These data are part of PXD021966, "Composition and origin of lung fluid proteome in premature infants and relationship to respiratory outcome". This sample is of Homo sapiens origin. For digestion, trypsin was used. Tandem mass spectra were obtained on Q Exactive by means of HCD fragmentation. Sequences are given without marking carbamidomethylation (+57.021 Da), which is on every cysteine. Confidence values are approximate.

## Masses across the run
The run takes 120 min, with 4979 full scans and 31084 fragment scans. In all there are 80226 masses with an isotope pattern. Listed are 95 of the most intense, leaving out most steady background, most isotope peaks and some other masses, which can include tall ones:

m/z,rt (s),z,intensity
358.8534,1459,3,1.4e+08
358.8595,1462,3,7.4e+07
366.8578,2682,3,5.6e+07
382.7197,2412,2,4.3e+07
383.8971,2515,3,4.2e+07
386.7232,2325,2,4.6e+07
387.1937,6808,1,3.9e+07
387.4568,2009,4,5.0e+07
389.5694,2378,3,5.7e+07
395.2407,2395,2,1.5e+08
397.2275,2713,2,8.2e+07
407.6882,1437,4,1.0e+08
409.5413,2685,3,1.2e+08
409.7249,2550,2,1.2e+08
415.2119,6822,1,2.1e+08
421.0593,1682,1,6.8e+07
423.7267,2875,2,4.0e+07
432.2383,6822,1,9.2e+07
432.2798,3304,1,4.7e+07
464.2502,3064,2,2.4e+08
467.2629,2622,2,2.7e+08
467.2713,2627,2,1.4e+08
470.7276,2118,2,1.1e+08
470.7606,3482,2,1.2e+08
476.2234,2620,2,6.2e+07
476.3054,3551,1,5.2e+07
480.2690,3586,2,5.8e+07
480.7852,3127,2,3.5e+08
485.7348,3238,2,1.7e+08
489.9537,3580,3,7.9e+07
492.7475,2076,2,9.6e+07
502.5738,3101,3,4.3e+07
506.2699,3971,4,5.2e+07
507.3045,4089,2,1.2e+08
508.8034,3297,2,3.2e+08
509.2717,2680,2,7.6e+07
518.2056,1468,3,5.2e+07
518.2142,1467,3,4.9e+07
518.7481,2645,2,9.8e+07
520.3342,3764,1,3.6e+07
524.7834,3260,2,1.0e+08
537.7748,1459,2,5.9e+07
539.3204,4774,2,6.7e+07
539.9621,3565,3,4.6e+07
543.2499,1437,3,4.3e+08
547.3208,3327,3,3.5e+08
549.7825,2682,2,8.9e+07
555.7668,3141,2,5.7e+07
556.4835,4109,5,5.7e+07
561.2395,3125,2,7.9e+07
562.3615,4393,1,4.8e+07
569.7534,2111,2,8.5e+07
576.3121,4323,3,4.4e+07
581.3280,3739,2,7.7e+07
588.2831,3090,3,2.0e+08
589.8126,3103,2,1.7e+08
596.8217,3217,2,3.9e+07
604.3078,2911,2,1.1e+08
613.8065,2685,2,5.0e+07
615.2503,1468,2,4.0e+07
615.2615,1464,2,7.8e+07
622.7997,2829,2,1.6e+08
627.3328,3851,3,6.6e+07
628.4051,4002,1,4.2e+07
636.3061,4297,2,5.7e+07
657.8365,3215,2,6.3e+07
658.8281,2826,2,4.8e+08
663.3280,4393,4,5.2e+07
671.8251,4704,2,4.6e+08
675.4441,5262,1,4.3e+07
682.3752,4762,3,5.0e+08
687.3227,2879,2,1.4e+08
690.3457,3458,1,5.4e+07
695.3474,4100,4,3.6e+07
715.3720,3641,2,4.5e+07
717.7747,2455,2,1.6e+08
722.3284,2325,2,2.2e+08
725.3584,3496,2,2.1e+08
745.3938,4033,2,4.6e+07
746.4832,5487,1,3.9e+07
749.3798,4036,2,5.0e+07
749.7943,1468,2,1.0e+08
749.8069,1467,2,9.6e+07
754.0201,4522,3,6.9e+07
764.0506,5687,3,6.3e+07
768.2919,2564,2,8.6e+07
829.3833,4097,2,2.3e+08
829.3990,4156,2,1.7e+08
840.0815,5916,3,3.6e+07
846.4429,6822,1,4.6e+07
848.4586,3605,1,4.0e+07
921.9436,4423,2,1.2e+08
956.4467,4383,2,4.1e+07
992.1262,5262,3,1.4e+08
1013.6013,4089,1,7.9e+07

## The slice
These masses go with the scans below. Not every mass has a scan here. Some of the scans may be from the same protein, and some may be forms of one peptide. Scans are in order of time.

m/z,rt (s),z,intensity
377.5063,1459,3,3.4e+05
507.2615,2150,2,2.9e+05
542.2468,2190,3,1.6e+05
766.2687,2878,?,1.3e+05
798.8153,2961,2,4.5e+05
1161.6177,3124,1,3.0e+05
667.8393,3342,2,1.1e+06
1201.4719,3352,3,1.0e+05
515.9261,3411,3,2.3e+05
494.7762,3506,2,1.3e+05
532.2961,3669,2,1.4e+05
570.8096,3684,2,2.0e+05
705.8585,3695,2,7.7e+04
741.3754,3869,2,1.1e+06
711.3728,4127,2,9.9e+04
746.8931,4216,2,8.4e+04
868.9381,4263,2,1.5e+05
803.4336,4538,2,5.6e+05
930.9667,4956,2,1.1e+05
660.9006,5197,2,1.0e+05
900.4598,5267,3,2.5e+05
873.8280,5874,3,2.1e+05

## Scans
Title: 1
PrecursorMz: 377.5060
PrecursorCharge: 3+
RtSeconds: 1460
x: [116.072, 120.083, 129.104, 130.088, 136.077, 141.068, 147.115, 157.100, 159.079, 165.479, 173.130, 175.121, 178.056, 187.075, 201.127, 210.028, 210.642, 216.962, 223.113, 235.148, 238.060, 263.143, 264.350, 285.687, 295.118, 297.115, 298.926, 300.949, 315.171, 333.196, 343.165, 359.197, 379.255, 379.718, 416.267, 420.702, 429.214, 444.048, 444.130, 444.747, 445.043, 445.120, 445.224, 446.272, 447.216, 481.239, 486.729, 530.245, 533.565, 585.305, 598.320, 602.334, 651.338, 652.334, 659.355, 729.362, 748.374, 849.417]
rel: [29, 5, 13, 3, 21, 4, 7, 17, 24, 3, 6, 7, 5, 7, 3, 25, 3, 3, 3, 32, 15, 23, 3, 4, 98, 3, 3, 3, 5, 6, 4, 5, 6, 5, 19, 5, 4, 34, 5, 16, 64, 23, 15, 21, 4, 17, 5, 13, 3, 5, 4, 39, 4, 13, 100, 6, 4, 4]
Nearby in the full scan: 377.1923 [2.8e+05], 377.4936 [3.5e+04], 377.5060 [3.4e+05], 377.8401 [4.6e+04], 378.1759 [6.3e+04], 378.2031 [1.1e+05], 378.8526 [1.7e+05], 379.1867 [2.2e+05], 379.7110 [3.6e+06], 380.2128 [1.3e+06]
Top hit: ASDQMQHWK
Est. probability: 90%
Protein: Catalase (CAT, P04040)
Assignments:
129.104 y1-H2O
130.088 y1-NH3
141.068 b2-H2O
147.115 y1
159.079 b2
333.196 y2
420.702 y6-NH3++
429.214 y6++
486.729 y7++
530.245 y8++
598.320 y4
729.362 y5

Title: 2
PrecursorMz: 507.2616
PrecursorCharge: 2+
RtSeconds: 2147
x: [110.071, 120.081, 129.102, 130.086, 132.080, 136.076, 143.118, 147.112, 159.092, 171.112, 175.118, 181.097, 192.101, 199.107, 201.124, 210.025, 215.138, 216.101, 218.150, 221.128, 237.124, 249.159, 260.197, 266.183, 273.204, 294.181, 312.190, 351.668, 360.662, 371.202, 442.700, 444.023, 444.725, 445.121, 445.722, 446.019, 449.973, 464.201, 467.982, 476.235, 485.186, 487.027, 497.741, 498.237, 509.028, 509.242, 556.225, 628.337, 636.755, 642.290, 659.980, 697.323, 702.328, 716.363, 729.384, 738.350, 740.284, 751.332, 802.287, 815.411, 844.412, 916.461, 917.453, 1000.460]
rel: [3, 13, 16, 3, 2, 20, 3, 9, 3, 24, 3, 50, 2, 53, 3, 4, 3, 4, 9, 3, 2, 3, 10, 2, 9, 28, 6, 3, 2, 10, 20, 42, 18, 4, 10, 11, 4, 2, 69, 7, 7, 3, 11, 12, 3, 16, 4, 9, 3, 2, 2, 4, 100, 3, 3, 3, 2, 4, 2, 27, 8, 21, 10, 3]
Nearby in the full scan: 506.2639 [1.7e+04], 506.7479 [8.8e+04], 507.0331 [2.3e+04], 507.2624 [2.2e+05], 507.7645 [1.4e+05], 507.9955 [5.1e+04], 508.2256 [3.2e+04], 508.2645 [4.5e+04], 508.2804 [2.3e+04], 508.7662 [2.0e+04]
Top hit: PTIPEEEAK
Est. probability: 99%
Protein: Peroxiredoxin-6 (PRDX6, P30041)
Assignments:
129.102 y1-H2O
130.086 y1-NH3
147.112 y1
171.112 a2
181.097 b2-H2O
199.107 b2
201.124 y2-NH3
215.138 int TI
218.150 y2
294.181 b3-H2O
312.190 b3
351.668 y6++
476.235 y4
485.186 int PEEE
556.225 int PEEEA
702.328 y6
815.411 y7
916.461 y8

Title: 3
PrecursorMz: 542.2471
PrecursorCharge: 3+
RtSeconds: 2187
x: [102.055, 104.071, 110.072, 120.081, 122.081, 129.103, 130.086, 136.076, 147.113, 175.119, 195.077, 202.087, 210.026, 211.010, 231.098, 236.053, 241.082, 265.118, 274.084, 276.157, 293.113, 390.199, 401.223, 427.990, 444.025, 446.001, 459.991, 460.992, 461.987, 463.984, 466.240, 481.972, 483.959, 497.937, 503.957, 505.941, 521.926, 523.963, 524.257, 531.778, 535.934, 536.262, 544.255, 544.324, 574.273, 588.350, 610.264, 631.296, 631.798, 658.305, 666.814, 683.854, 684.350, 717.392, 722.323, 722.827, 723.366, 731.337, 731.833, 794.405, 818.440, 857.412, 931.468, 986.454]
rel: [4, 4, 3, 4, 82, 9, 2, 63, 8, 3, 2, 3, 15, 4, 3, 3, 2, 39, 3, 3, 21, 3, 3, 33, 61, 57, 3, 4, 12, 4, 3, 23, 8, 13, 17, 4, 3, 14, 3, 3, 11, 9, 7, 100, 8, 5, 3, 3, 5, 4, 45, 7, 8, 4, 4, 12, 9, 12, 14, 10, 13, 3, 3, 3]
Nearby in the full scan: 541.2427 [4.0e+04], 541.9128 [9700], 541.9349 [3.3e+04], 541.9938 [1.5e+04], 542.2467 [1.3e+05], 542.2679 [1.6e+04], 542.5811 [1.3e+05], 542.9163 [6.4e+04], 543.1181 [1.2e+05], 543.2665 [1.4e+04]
Top hit: YEANSEHAGYLNEK
Est. probability: 99%
Protein: SPARC-like protein 1 (SPARCL1, Q14515)
Assignments:
102.055 E immonium
110.072 H immonium
129.103 y1-H2O
130.086 y1-NH3
136.076 Y immonium
147.113 y1
265.118 a2
276.157 y2
293.113 b2
390.199 y3
466.240 y8++
574.273 y10++
631.296 y11++
631.798 y11++ M+1
658.305 y12-NH3++
666.814 y12++
722.323 y13-H2O++
722.827 y13-NH3++
723.366 y6
731.337 y13++
731.833 y13++ M+1
794.405 y7
931.468 y8

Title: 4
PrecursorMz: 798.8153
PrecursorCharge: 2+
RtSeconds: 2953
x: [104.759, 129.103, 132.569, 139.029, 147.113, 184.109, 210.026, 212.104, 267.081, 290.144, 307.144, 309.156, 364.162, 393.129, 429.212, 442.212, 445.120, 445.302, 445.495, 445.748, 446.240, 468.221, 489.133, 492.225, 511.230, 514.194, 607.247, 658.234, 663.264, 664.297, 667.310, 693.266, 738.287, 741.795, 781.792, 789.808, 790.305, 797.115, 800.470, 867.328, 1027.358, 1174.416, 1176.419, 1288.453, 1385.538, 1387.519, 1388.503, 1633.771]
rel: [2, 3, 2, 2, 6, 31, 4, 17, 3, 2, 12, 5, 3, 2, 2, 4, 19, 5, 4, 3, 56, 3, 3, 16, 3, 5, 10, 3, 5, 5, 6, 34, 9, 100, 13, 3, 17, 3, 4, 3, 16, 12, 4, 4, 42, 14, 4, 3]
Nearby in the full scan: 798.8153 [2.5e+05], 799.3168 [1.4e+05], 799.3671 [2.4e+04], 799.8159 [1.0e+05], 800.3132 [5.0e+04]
Top hit: NPPNFCEMDGQCK
Est. probability: 99%
Protein: Antileukoproteinase (SLPI, P03973)
Assignments:
129.103 y1-H2O
147.113 y1
184.109 a2
212.104 b2
307.144 y2
309.156 b3
492.225 y4
514.194 y8++
607.247 y5
693.266 y11++
738.287 y6
741.795 y12++
789.808 p-H2O++
790.305 p-NH3++
867.328 y7
1027.358 y8
1174.416 y9
1288.453 y10
1385.538 y11

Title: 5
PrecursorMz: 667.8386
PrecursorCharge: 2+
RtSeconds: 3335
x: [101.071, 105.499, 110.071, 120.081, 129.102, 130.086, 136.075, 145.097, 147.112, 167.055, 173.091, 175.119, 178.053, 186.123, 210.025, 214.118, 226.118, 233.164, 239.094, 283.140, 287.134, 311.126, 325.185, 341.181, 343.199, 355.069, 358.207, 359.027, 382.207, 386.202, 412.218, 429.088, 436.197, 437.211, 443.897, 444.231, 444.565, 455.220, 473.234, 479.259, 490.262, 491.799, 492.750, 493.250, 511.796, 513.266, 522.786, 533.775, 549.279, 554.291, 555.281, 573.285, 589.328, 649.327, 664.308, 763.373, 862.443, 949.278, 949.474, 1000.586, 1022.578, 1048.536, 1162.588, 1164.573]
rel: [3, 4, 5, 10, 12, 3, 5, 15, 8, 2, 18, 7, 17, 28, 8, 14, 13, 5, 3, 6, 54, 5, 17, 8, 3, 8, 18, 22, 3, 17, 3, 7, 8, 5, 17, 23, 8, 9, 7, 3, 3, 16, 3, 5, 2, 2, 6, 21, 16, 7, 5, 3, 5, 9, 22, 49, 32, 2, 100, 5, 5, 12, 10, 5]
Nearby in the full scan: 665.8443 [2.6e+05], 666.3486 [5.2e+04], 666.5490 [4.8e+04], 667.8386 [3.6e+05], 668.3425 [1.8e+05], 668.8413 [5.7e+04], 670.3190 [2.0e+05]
Top hit: TANVSVVDLTCR
Est. probability: 99%
Protein: Glyceraldehyde-3-phosphate dehydrogenase (GAPDH, P04406)
Assignments:
145.097 a2
173.091 b2
175.119 y1
186.123 int NV-CO
214.118 int NV
287.134 b3
358.207 a4
386.202 b4
436.197 y3
455.220 b5-H2O
473.234 b5
549.279 y4
554.291 b6-H2O
555.281 b6-NH3
573.285 y10-NH3++
664.308 y5
763.373 y6
862.443 y7
949.474 y8
1048.536 y9
1162.588 y10

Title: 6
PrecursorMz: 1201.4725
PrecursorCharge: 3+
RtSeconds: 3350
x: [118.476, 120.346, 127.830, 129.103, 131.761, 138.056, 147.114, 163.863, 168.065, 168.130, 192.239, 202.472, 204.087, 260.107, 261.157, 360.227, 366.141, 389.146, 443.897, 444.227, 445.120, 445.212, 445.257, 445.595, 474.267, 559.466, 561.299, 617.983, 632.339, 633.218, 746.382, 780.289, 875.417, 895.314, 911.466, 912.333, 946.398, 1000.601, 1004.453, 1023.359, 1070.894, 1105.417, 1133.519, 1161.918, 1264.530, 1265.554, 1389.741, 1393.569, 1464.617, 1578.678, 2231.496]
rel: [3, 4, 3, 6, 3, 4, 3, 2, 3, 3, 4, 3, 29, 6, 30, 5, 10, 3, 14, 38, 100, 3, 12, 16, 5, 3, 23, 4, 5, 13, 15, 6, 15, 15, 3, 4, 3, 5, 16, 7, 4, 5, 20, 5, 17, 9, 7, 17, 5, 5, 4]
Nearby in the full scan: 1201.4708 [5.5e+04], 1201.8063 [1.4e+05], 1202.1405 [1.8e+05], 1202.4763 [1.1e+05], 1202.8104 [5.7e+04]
Top hit: MQEDEFDQGNQEQEDNSNAEMEEENASNVNK
Est. probability: 99%
Protein: SPARC-like protein 1 (SPARCL1, Q14515)
Assignments:
129.103 y1-H2O
147.114 y1
260.107 b2
261.157 y2
360.227 y3
389.146 b3
474.267 y4
561.299 y5
632.339 y6
633.218 b5
746.382 y7
780.289 b6
875.417 y8
895.314 b7
1004.453 y9
1023.359 b8
1133.519 y10
1264.530 y11
1393.569 y12
1464.617 y13
1578.678 y14

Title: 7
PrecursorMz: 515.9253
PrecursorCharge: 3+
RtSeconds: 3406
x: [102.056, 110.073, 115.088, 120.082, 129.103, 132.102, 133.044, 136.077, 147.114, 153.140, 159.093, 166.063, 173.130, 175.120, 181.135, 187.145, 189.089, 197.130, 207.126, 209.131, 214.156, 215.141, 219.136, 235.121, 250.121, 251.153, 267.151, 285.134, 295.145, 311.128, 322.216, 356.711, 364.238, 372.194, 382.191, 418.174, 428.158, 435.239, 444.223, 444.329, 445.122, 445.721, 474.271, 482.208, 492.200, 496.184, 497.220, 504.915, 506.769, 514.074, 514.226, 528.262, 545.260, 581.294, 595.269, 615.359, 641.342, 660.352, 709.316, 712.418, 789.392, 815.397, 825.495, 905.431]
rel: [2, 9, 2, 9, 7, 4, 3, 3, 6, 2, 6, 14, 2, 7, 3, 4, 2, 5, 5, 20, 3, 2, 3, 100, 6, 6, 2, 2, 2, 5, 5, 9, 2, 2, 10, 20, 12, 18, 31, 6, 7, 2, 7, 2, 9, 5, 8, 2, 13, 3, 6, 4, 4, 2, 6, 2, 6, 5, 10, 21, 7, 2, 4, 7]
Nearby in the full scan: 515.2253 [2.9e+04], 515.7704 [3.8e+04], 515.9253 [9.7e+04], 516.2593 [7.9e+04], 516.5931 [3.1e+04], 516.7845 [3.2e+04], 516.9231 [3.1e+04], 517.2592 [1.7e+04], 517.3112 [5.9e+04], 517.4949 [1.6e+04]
Top hit: NYLHIPVNCPYR
Est. probability: 85%
Protein: Catalase (CAT, P04040)
Assignments:
110.073 H immonium
133.044 C(cam) immonium
136.077 Y immonium
175.120 y1
250.121 a2
435.239 y3
528.262 b4
595.269 y4
641.342 b5
709.316 y5
905.431 y7

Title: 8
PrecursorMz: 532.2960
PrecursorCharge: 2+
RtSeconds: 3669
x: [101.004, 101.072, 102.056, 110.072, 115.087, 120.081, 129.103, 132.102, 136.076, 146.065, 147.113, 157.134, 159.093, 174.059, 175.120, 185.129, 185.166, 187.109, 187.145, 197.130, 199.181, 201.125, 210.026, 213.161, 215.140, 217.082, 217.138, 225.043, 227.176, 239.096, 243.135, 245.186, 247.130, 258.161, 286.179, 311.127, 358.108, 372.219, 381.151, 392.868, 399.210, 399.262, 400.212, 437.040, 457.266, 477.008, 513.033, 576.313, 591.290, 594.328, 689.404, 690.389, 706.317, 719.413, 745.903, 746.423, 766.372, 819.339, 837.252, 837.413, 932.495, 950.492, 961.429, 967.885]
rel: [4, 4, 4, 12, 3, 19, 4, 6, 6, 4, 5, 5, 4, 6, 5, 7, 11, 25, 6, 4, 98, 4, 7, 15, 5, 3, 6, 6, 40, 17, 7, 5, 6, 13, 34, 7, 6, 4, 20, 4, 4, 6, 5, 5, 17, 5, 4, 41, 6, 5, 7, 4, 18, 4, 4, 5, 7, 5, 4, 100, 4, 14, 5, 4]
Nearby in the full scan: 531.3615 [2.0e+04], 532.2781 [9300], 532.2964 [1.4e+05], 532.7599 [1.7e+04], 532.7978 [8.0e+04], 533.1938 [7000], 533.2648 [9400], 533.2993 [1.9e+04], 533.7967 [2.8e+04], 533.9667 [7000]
Top hit: LLAGDHPIDL
Est. probability: 99%
Protein: SPARC-like protein 1 (SPARCL1, Q14515)
Assignments:
110.072 H immonium
132.102 y1
157.134 int LA-CO
185.129 int LA
199.181 a2
227.176 b2
247.130 y2
381.151 int AGDH
457.266 y4
576.313 y5-H2O
594.328 y5
766.372 y7
837.413 y8
932.495 b9
950.492 y9

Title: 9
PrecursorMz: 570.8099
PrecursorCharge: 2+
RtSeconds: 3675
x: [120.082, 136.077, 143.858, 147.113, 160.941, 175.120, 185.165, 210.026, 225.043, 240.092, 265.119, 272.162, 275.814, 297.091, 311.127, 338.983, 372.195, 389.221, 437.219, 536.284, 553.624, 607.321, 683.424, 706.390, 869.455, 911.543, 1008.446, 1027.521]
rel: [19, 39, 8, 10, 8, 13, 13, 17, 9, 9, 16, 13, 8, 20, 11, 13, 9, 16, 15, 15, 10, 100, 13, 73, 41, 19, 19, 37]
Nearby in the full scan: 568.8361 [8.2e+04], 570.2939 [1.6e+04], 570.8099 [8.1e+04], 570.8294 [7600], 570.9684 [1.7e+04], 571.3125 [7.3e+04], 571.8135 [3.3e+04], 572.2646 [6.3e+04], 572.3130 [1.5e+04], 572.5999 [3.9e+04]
Top hit: LGTYVAVFDR
Est. probability: 99%
Protein: Napsin-A (NAPSA, O96009)
Assignments:
120.082 F immonium
136.077 Y immonium
175.120 y1
265.119 int TY
272.162 b3
437.219 y3
536.284 y4
607.321 y5
706.390 y6
869.455 y7
1027.521 y9

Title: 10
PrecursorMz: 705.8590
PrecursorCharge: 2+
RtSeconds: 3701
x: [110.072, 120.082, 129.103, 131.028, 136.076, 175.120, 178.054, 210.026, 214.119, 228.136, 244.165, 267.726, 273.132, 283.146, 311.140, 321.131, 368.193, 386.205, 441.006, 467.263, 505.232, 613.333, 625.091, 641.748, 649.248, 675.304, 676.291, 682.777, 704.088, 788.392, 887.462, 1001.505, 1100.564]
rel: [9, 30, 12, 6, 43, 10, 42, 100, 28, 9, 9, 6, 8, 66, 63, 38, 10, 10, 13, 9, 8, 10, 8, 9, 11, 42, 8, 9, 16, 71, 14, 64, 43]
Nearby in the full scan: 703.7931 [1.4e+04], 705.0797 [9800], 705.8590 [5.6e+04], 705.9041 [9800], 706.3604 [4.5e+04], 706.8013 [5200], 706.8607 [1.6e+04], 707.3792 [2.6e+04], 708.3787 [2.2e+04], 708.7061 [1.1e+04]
Top hit: FYVNVLNEEQR
Est. probability: 99%
Protein: Catalase (CAT, P04040)
Assignments:
120.082 F immonium
136.076 Y immonium
175.120 y1
214.119 int VN
228.136 int LN
283.146 a2
311.140 b2
675.304 y5
788.392 y6
887.462 y7
1001.505 y8
1100.564 y9

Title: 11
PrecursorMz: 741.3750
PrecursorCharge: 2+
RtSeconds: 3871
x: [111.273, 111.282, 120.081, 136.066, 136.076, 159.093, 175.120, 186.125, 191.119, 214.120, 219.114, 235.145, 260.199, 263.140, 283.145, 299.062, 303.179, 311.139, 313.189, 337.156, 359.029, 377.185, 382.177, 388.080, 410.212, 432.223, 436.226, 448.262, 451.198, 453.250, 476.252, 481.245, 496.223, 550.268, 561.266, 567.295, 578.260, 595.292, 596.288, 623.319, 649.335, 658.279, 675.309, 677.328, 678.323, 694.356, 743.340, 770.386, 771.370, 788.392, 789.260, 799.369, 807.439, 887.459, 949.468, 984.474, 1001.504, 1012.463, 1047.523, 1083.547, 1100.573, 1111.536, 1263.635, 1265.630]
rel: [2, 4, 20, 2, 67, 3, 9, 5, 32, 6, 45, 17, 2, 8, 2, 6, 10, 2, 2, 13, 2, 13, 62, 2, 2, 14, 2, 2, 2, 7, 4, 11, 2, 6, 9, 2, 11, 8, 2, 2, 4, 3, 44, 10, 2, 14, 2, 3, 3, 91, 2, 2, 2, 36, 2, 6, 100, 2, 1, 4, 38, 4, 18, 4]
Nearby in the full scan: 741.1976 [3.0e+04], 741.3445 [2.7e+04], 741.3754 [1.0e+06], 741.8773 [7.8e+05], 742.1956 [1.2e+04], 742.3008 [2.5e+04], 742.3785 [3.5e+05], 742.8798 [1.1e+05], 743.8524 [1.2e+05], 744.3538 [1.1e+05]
Compared with scan 10, this peptide measures about 71.03 Da heavier. Shared peaks include that scan's y1, y5, y6, y7, y8 and y9. Moved by the same mass: scan 10's b2 to 382.177 (b3 here).
Top hit: AFYVNVLNEEQR
Est. probability: 99%
Protein: Catalase (CAT, P04040)
Assignments:
120.081 F immonium
136.076 Y immonium
175.120 y1
186.125 int VN-CO
191.119 a2
214.120 int VN
219.114 b2
235.145 int YV-CO
263.140 int YV
283.145 int FY-CO
303.179 y2
311.139 int FY
313.189 int VNV
377.185 int YVN
382.177 b3
432.223 y3
453.250 a4
476.252 int YVNV
481.245 b4
561.266 y4
567.295 a5
578.260 b5-NH3
595.292 b5
623.319 y10-H2O++
658.279 y5-NH3
675.309 y5
677.328 b6-NH3
694.356 b6
770.386 y6-H2O
771.370 y6-NH3
788.392 y6
807.439 b7
887.459 y7
984.474 y8-NH3
1001.504 y8
1083.547 y9-NH3
1100.573 y9
1263.635 y10

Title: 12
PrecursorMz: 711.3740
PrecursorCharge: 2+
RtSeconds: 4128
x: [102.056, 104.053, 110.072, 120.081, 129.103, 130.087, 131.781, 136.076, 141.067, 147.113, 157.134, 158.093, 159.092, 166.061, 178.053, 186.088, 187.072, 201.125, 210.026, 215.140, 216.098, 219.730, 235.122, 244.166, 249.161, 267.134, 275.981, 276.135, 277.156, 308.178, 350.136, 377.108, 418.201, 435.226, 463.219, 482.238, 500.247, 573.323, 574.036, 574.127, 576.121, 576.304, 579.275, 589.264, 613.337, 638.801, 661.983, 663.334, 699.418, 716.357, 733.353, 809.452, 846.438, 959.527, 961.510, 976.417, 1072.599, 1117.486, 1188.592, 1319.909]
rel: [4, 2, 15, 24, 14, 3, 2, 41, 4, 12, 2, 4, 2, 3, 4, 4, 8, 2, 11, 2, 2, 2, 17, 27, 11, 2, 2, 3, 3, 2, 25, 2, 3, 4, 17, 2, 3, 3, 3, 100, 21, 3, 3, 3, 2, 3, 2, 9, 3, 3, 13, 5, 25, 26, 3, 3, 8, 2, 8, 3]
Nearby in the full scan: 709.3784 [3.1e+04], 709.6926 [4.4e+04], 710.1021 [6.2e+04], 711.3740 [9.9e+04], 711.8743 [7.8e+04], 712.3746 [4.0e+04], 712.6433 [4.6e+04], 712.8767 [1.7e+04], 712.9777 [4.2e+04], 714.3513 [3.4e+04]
Top hit: GEYIILCSEIPK
Est. probability: 99%
Protein: Napsin-A (NAPSA, O96009)
Assignments:
102.056 E immonium
129.103 y1-H2O
130.087 y1-NH3
136.076 Y immonium
147.113 y1
187.072 b2
244.166 y2
350.136 b3
435.226 a4
463.219 b4
573.323 y5
576.304 b5
733.353 y6
846.438 y7
959.527 y8
1072.599 y9

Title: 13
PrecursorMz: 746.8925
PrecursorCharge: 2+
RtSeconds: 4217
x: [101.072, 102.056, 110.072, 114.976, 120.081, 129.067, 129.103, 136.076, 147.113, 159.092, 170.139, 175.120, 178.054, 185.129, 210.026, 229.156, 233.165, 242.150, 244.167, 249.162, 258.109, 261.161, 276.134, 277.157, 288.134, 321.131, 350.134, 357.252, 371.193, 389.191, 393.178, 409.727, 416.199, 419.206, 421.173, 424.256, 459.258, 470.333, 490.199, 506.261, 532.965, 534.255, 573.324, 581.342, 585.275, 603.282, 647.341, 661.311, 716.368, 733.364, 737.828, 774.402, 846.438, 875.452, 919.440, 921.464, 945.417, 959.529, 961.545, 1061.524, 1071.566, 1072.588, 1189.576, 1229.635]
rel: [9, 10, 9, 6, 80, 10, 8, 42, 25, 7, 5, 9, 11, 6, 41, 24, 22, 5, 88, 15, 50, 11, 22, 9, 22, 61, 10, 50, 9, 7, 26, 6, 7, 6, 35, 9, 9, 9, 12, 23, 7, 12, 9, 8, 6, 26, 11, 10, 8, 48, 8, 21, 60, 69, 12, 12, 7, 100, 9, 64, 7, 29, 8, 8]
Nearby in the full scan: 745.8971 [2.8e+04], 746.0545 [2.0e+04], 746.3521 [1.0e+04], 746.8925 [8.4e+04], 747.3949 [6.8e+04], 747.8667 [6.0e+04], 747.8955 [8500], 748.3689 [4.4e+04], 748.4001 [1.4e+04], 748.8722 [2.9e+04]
Relative to scan 12, this peptide measures about 71.04 Da heavier. The peaks in common include that scan's y1, y2, y5, y6, y7 and y8. Shifted by that mass: scan 12's b2 to 258.109 (b3 here), b3 to 421.173 (b4 here), b4 to 534.255 (b5 here), b5 to 647.341 (b6 here).
Top hit: AGEYIILCSEIPK
Est. probability: 99%
Protein: Napsin-A (NAPSA, O96009)
Assignments:
101.072 a2
102.056 E immonium
129.067 b2
129.103 y1-H2O
136.076 Y immonium
147.113 y1
244.167 y2
249.162 int YI-CO
258.109 b3
277.157 int YI
350.134 int GEY
357.252 y3
393.178 a4
421.173 b4
490.199 int LCSE
506.261 a5
534.255 b5
573.324 y5
647.341 b6
733.364 y6
846.438 y7
959.529 y8

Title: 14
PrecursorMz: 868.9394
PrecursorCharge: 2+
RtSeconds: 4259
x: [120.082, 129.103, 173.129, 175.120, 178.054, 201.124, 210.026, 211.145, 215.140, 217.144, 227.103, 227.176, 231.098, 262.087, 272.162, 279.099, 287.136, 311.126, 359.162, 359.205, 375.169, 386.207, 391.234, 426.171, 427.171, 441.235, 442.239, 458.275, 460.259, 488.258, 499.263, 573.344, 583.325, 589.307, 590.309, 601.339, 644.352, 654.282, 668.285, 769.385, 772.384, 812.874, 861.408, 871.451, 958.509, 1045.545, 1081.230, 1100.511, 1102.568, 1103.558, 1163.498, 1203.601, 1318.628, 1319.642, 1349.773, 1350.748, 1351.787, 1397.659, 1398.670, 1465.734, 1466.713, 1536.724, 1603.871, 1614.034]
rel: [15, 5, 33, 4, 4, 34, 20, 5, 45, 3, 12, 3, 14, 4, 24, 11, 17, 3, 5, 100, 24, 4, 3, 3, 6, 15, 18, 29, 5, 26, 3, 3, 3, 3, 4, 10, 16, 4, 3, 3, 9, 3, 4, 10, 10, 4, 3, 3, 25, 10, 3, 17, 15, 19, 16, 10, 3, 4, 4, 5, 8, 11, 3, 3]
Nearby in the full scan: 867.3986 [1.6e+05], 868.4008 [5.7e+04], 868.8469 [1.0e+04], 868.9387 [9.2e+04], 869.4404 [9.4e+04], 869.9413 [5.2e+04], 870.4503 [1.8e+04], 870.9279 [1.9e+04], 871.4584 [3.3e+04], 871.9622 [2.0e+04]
Top hit: TVAFDTGSSNLWVPSR
Est. probability: 99%
Protein: Napsin-A (NAPSA, O96009)
Assignments:
120.082 F immonium
173.129 a2
175.120 y1
201.124 b2
272.162 b3
359.205 y3
458.275 y4
644.352 y5
958.509 y8
1045.545 y9
1102.568 y10
1203.601 y11
1318.628 y12
1319.642 y12 M+1
1465.734 y13

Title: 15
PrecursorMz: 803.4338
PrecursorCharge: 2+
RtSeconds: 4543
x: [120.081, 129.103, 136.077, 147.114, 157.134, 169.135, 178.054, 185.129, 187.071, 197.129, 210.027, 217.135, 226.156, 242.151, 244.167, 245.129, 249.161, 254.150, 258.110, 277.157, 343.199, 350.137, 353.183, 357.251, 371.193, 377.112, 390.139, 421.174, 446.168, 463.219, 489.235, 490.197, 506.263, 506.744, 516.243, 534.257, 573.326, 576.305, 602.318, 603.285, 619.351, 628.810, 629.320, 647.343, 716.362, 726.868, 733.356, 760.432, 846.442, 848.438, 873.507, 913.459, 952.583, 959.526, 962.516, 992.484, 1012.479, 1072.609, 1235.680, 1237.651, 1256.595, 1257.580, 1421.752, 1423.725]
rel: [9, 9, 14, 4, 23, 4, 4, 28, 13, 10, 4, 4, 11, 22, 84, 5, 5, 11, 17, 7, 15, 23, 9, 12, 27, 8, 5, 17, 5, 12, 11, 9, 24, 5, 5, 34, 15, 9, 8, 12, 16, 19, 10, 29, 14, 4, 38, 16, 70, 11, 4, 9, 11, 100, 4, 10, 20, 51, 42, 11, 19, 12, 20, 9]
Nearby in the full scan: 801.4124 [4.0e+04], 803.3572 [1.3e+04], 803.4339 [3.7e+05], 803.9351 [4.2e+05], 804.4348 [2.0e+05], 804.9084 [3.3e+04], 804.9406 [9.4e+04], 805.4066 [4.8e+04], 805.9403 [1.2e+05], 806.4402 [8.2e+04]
Against scan 13, this peptide measures about 113.08 Da heavier. Recurring here: scan 13's y1, y2, y3, y5, y6, y7 and y8. Shifted by that mass: that scan's b2 to 242.151 (b3 here), b3 to 371.193 (b4 here), b4 to 534.257 (b5 here), b5 to 647.343 (b6 here), b6 to 760.432 (b7 here).
Top hit: LAGEYIILCSEIPK
Est. probability: 99%
Protein: Napsin-A (NAPSA, O96009)
Assignments:
129.103 y1-H2O
136.077 Y immonium
147.114 y1
157.134 a2
185.129 b2
187.071 int GE
226.156 y2-H2O
242.151 b3
244.167 y2
249.161 int YI-CO
258.110 int AGE
277.157 int YI
343.199 a4
350.137 int GEY
353.183 b4-H2O
357.251 y3
371.193 b4
377.112 int CSE
421.174 int AGEY
463.219 int GEYI
490.197 int LCSE
506.263 a5
516.243 b5-H2O
534.257 b5
573.326 y5
619.351 a6
647.343 b6
733.356 y6
760.432 b7
846.442 y7
873.507 b8
959.526 y8
1072.609 y9
1235.680 y10
1421.752 y12

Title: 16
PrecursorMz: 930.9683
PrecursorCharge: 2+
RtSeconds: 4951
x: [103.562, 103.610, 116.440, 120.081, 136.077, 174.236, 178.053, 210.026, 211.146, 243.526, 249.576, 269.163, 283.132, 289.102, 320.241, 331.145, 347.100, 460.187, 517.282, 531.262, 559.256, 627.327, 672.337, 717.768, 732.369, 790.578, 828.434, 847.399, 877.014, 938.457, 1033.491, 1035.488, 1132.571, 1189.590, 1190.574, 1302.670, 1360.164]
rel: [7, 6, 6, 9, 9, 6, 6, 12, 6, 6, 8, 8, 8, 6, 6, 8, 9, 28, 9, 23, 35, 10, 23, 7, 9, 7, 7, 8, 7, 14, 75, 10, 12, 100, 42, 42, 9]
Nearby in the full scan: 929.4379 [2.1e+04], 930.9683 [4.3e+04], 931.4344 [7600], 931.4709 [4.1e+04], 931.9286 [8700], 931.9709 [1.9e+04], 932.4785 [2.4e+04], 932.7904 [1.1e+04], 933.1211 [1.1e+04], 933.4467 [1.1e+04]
Top hit: LGCEVLGVSVDSQFTHL
Est. probability: 99%
Protein: Peroxiredoxin-2 (PRDX2, P32119)
Assignments:
120.081 F immonium
269.163 y2
331.145 b3
347.100 int GCE
460.187 b4
517.282 y4
531.262 a5
559.256 b5
627.327 y5-H2O
672.337 b6
732.369 y6
828.434 b8
847.399 y7
1033.491 y9
1132.571 y10
1189.590 y11
1302.670 y12

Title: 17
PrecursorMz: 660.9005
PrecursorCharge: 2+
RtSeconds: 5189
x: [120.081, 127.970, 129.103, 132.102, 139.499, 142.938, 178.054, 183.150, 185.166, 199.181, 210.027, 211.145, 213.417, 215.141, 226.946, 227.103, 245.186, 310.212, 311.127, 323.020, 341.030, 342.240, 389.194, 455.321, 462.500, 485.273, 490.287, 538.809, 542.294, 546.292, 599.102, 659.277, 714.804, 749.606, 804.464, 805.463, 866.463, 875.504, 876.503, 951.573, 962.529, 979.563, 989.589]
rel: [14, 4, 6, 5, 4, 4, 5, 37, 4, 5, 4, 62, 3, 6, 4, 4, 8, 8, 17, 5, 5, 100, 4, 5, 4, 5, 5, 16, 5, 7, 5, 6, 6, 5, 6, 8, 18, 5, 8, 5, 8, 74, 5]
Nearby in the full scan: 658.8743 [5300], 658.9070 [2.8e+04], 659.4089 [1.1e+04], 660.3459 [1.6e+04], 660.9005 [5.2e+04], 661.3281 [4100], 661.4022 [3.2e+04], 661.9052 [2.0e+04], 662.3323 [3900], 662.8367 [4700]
Top hit: KEGGLGPLNIPLL
Est. probability: 99%
Protein: Peroxiredoxin-2 (PRDX2, P32119)
Assignments:
132.102 y1
183.150 int PL-CO
211.145 int PL
245.186 y2
342.240 y3
455.321 y4
485.273 b5
490.287 b10++
538.809 b11++
542.294 b6
962.529 b10-NH3
979.563 b10

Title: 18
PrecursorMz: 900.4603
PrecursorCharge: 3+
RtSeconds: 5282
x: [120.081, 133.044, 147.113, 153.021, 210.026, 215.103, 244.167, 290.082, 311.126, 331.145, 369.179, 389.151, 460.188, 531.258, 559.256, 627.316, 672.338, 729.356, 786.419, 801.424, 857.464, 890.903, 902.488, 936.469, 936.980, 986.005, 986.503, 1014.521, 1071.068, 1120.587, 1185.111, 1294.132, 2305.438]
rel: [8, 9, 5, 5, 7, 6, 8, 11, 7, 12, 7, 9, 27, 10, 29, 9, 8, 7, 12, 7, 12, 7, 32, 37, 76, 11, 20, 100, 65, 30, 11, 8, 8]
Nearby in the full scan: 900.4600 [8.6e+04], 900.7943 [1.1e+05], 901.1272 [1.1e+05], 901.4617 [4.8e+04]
Relative to scan 16, the neutral mass is about 838.44 Da heavier. Recurring here: scan 16's b3, b4, b5 and b6.
Top hit: LGCEVLGVSVDSQFTHLAWINTPR
Est. probability: 90%
Protein: Peroxiredoxin-2 (PRDX2, P32119)
Assignments:
120.081 F immonium
133.044 C(cam) immonium
215.103 int VD
290.082 int CE
331.145 b3
389.151 int CEV
460.188 b4
531.258 a5
559.256 b5
672.338 b6
729.356 b7
786.419 y6
857.464 y7
936.469 y16++
986.005 y17++
986.503 y17++ M+1
1014.521 b10
1071.068 y19++
1120.587 y20++
1185.111 y21++

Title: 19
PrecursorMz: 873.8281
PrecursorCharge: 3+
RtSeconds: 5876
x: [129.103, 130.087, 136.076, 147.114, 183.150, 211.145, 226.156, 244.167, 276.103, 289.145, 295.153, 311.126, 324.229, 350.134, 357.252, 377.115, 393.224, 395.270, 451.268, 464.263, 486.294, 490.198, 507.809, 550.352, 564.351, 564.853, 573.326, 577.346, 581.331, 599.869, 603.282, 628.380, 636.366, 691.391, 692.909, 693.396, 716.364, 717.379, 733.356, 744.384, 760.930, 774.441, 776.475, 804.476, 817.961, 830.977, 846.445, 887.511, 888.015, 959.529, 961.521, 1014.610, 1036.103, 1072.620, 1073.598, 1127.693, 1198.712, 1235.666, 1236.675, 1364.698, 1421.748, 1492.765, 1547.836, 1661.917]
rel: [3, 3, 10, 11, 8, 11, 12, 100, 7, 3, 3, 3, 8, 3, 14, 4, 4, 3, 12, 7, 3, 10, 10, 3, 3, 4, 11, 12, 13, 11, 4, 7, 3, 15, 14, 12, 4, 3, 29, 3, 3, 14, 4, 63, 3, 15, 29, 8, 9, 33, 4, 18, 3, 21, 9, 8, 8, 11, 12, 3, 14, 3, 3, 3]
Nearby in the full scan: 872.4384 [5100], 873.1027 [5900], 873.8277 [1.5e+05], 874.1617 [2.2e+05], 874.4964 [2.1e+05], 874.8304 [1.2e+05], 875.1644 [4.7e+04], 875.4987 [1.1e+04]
Against scan 15, this peptide measures about 1013.61 Da heavier. Recurring here: scan 15's y3, y5, y6, y7, y8, y9, y10 and y12.
Top hit: ALHAAIGGIPLLAGEYIILCSEIPK
Est. probability: 99%
Protein: Napsin-A (NAPSA, O96009)
Assignments:
129.103 y1-H2O
130.087 y1-NH3
136.076 Y immonium
147.114 y1
183.150 int IP-CO
211.145 int IP
226.156 y2-H2O
244.167 y2
324.229 int IPL
350.134 int GEY
357.252 y3
377.115 int CSE
393.224 b4
451.268 b10++
464.263 b5
486.294 y4
490.198 int LCSE
507.809 b11++
564.351 b12++
564.853 b12++ M+1
573.326 y5
577.346 b6
581.331 int PLLAGE
599.869 b13++
628.380 b14++
691.391 b8
692.909 b15++
733.356 y6
774.441 b16++
776.475 a9
804.476 b9
830.977 b17++
846.445 y7
887.511 b18++
888.015 b18++ M+1
959.529 y8
1014.610 b11
1072.620 y9
1127.693 b12
1235.666 y10
1236.675 y10 M+1
1364.698 y11
1421.748 y12
1492.765 y13

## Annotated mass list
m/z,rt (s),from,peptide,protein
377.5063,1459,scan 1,ASDQMQHWK,CAT
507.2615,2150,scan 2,PTIPEEEAK,PRDX6
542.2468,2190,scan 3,YEANSEHAGYLNEK,SPARCL1
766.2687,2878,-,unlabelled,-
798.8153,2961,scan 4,NPPNFCEMDGQCK,SLPI
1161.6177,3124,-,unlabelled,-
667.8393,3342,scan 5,TANVSVVDLTCR,GAPDH
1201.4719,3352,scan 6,MQEDEFDQGNQEQEDNSNAEMEEENASNVNK,SPARCL1
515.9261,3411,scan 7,NYLHIPVNCPYR,CAT
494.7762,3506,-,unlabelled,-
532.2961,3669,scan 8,LLAGDHPIDL,SPARCL1
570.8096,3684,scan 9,LGTYVAVFDR,NAPSA
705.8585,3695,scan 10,FYVNVLNEEQR,CAT
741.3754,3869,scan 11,AFYVNVLNEEQR,CAT
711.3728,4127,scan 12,GEYIILCSEIPK,NAPSA
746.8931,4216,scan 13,AGEYIILCSEIPK,NAPSA
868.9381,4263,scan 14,TVAFDTGSSNLWVPSR,NAPSA
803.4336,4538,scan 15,LAGEYIILCSEIPK,NAPSA
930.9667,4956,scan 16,LGCEVLGVSVDSQFTHL,PRDX2
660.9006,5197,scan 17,KEGGLGPLNIPLL,PRDX2
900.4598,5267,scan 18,LGCEVLGVSVDSQFTHLAWINTPR,PRDX2
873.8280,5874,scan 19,ALHAAIGGIPLLAGEYIILCSEIPK,NAPSA

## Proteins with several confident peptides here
- Scans 1, 7, 10 and 11: 4 peptides of Catalase (CAT, P04040). These scans cover residues 8-16, 369-380 and 445-456 of its 527 residues.
- Scans 3, 6 and 8: 3 peptides of SPARC-like protein 1 (SPARCL1, Q14515). These scans cover residues 256-286, 539-552 and 567-576 of its 664 residues.
- Scans 9, 12, 13, 14, 15 and 19: 6 peptides of Napsin-A (NAPSA, O96009). These scans cover residues 92-107, 298-322 and 378-387 of its 420 residues.
- Scans 16, 17 and 18: 3 peptides of Peroxiredoxin-2 (PRDX2, P32119). These scans cover residues 68-104 of its 198 residues.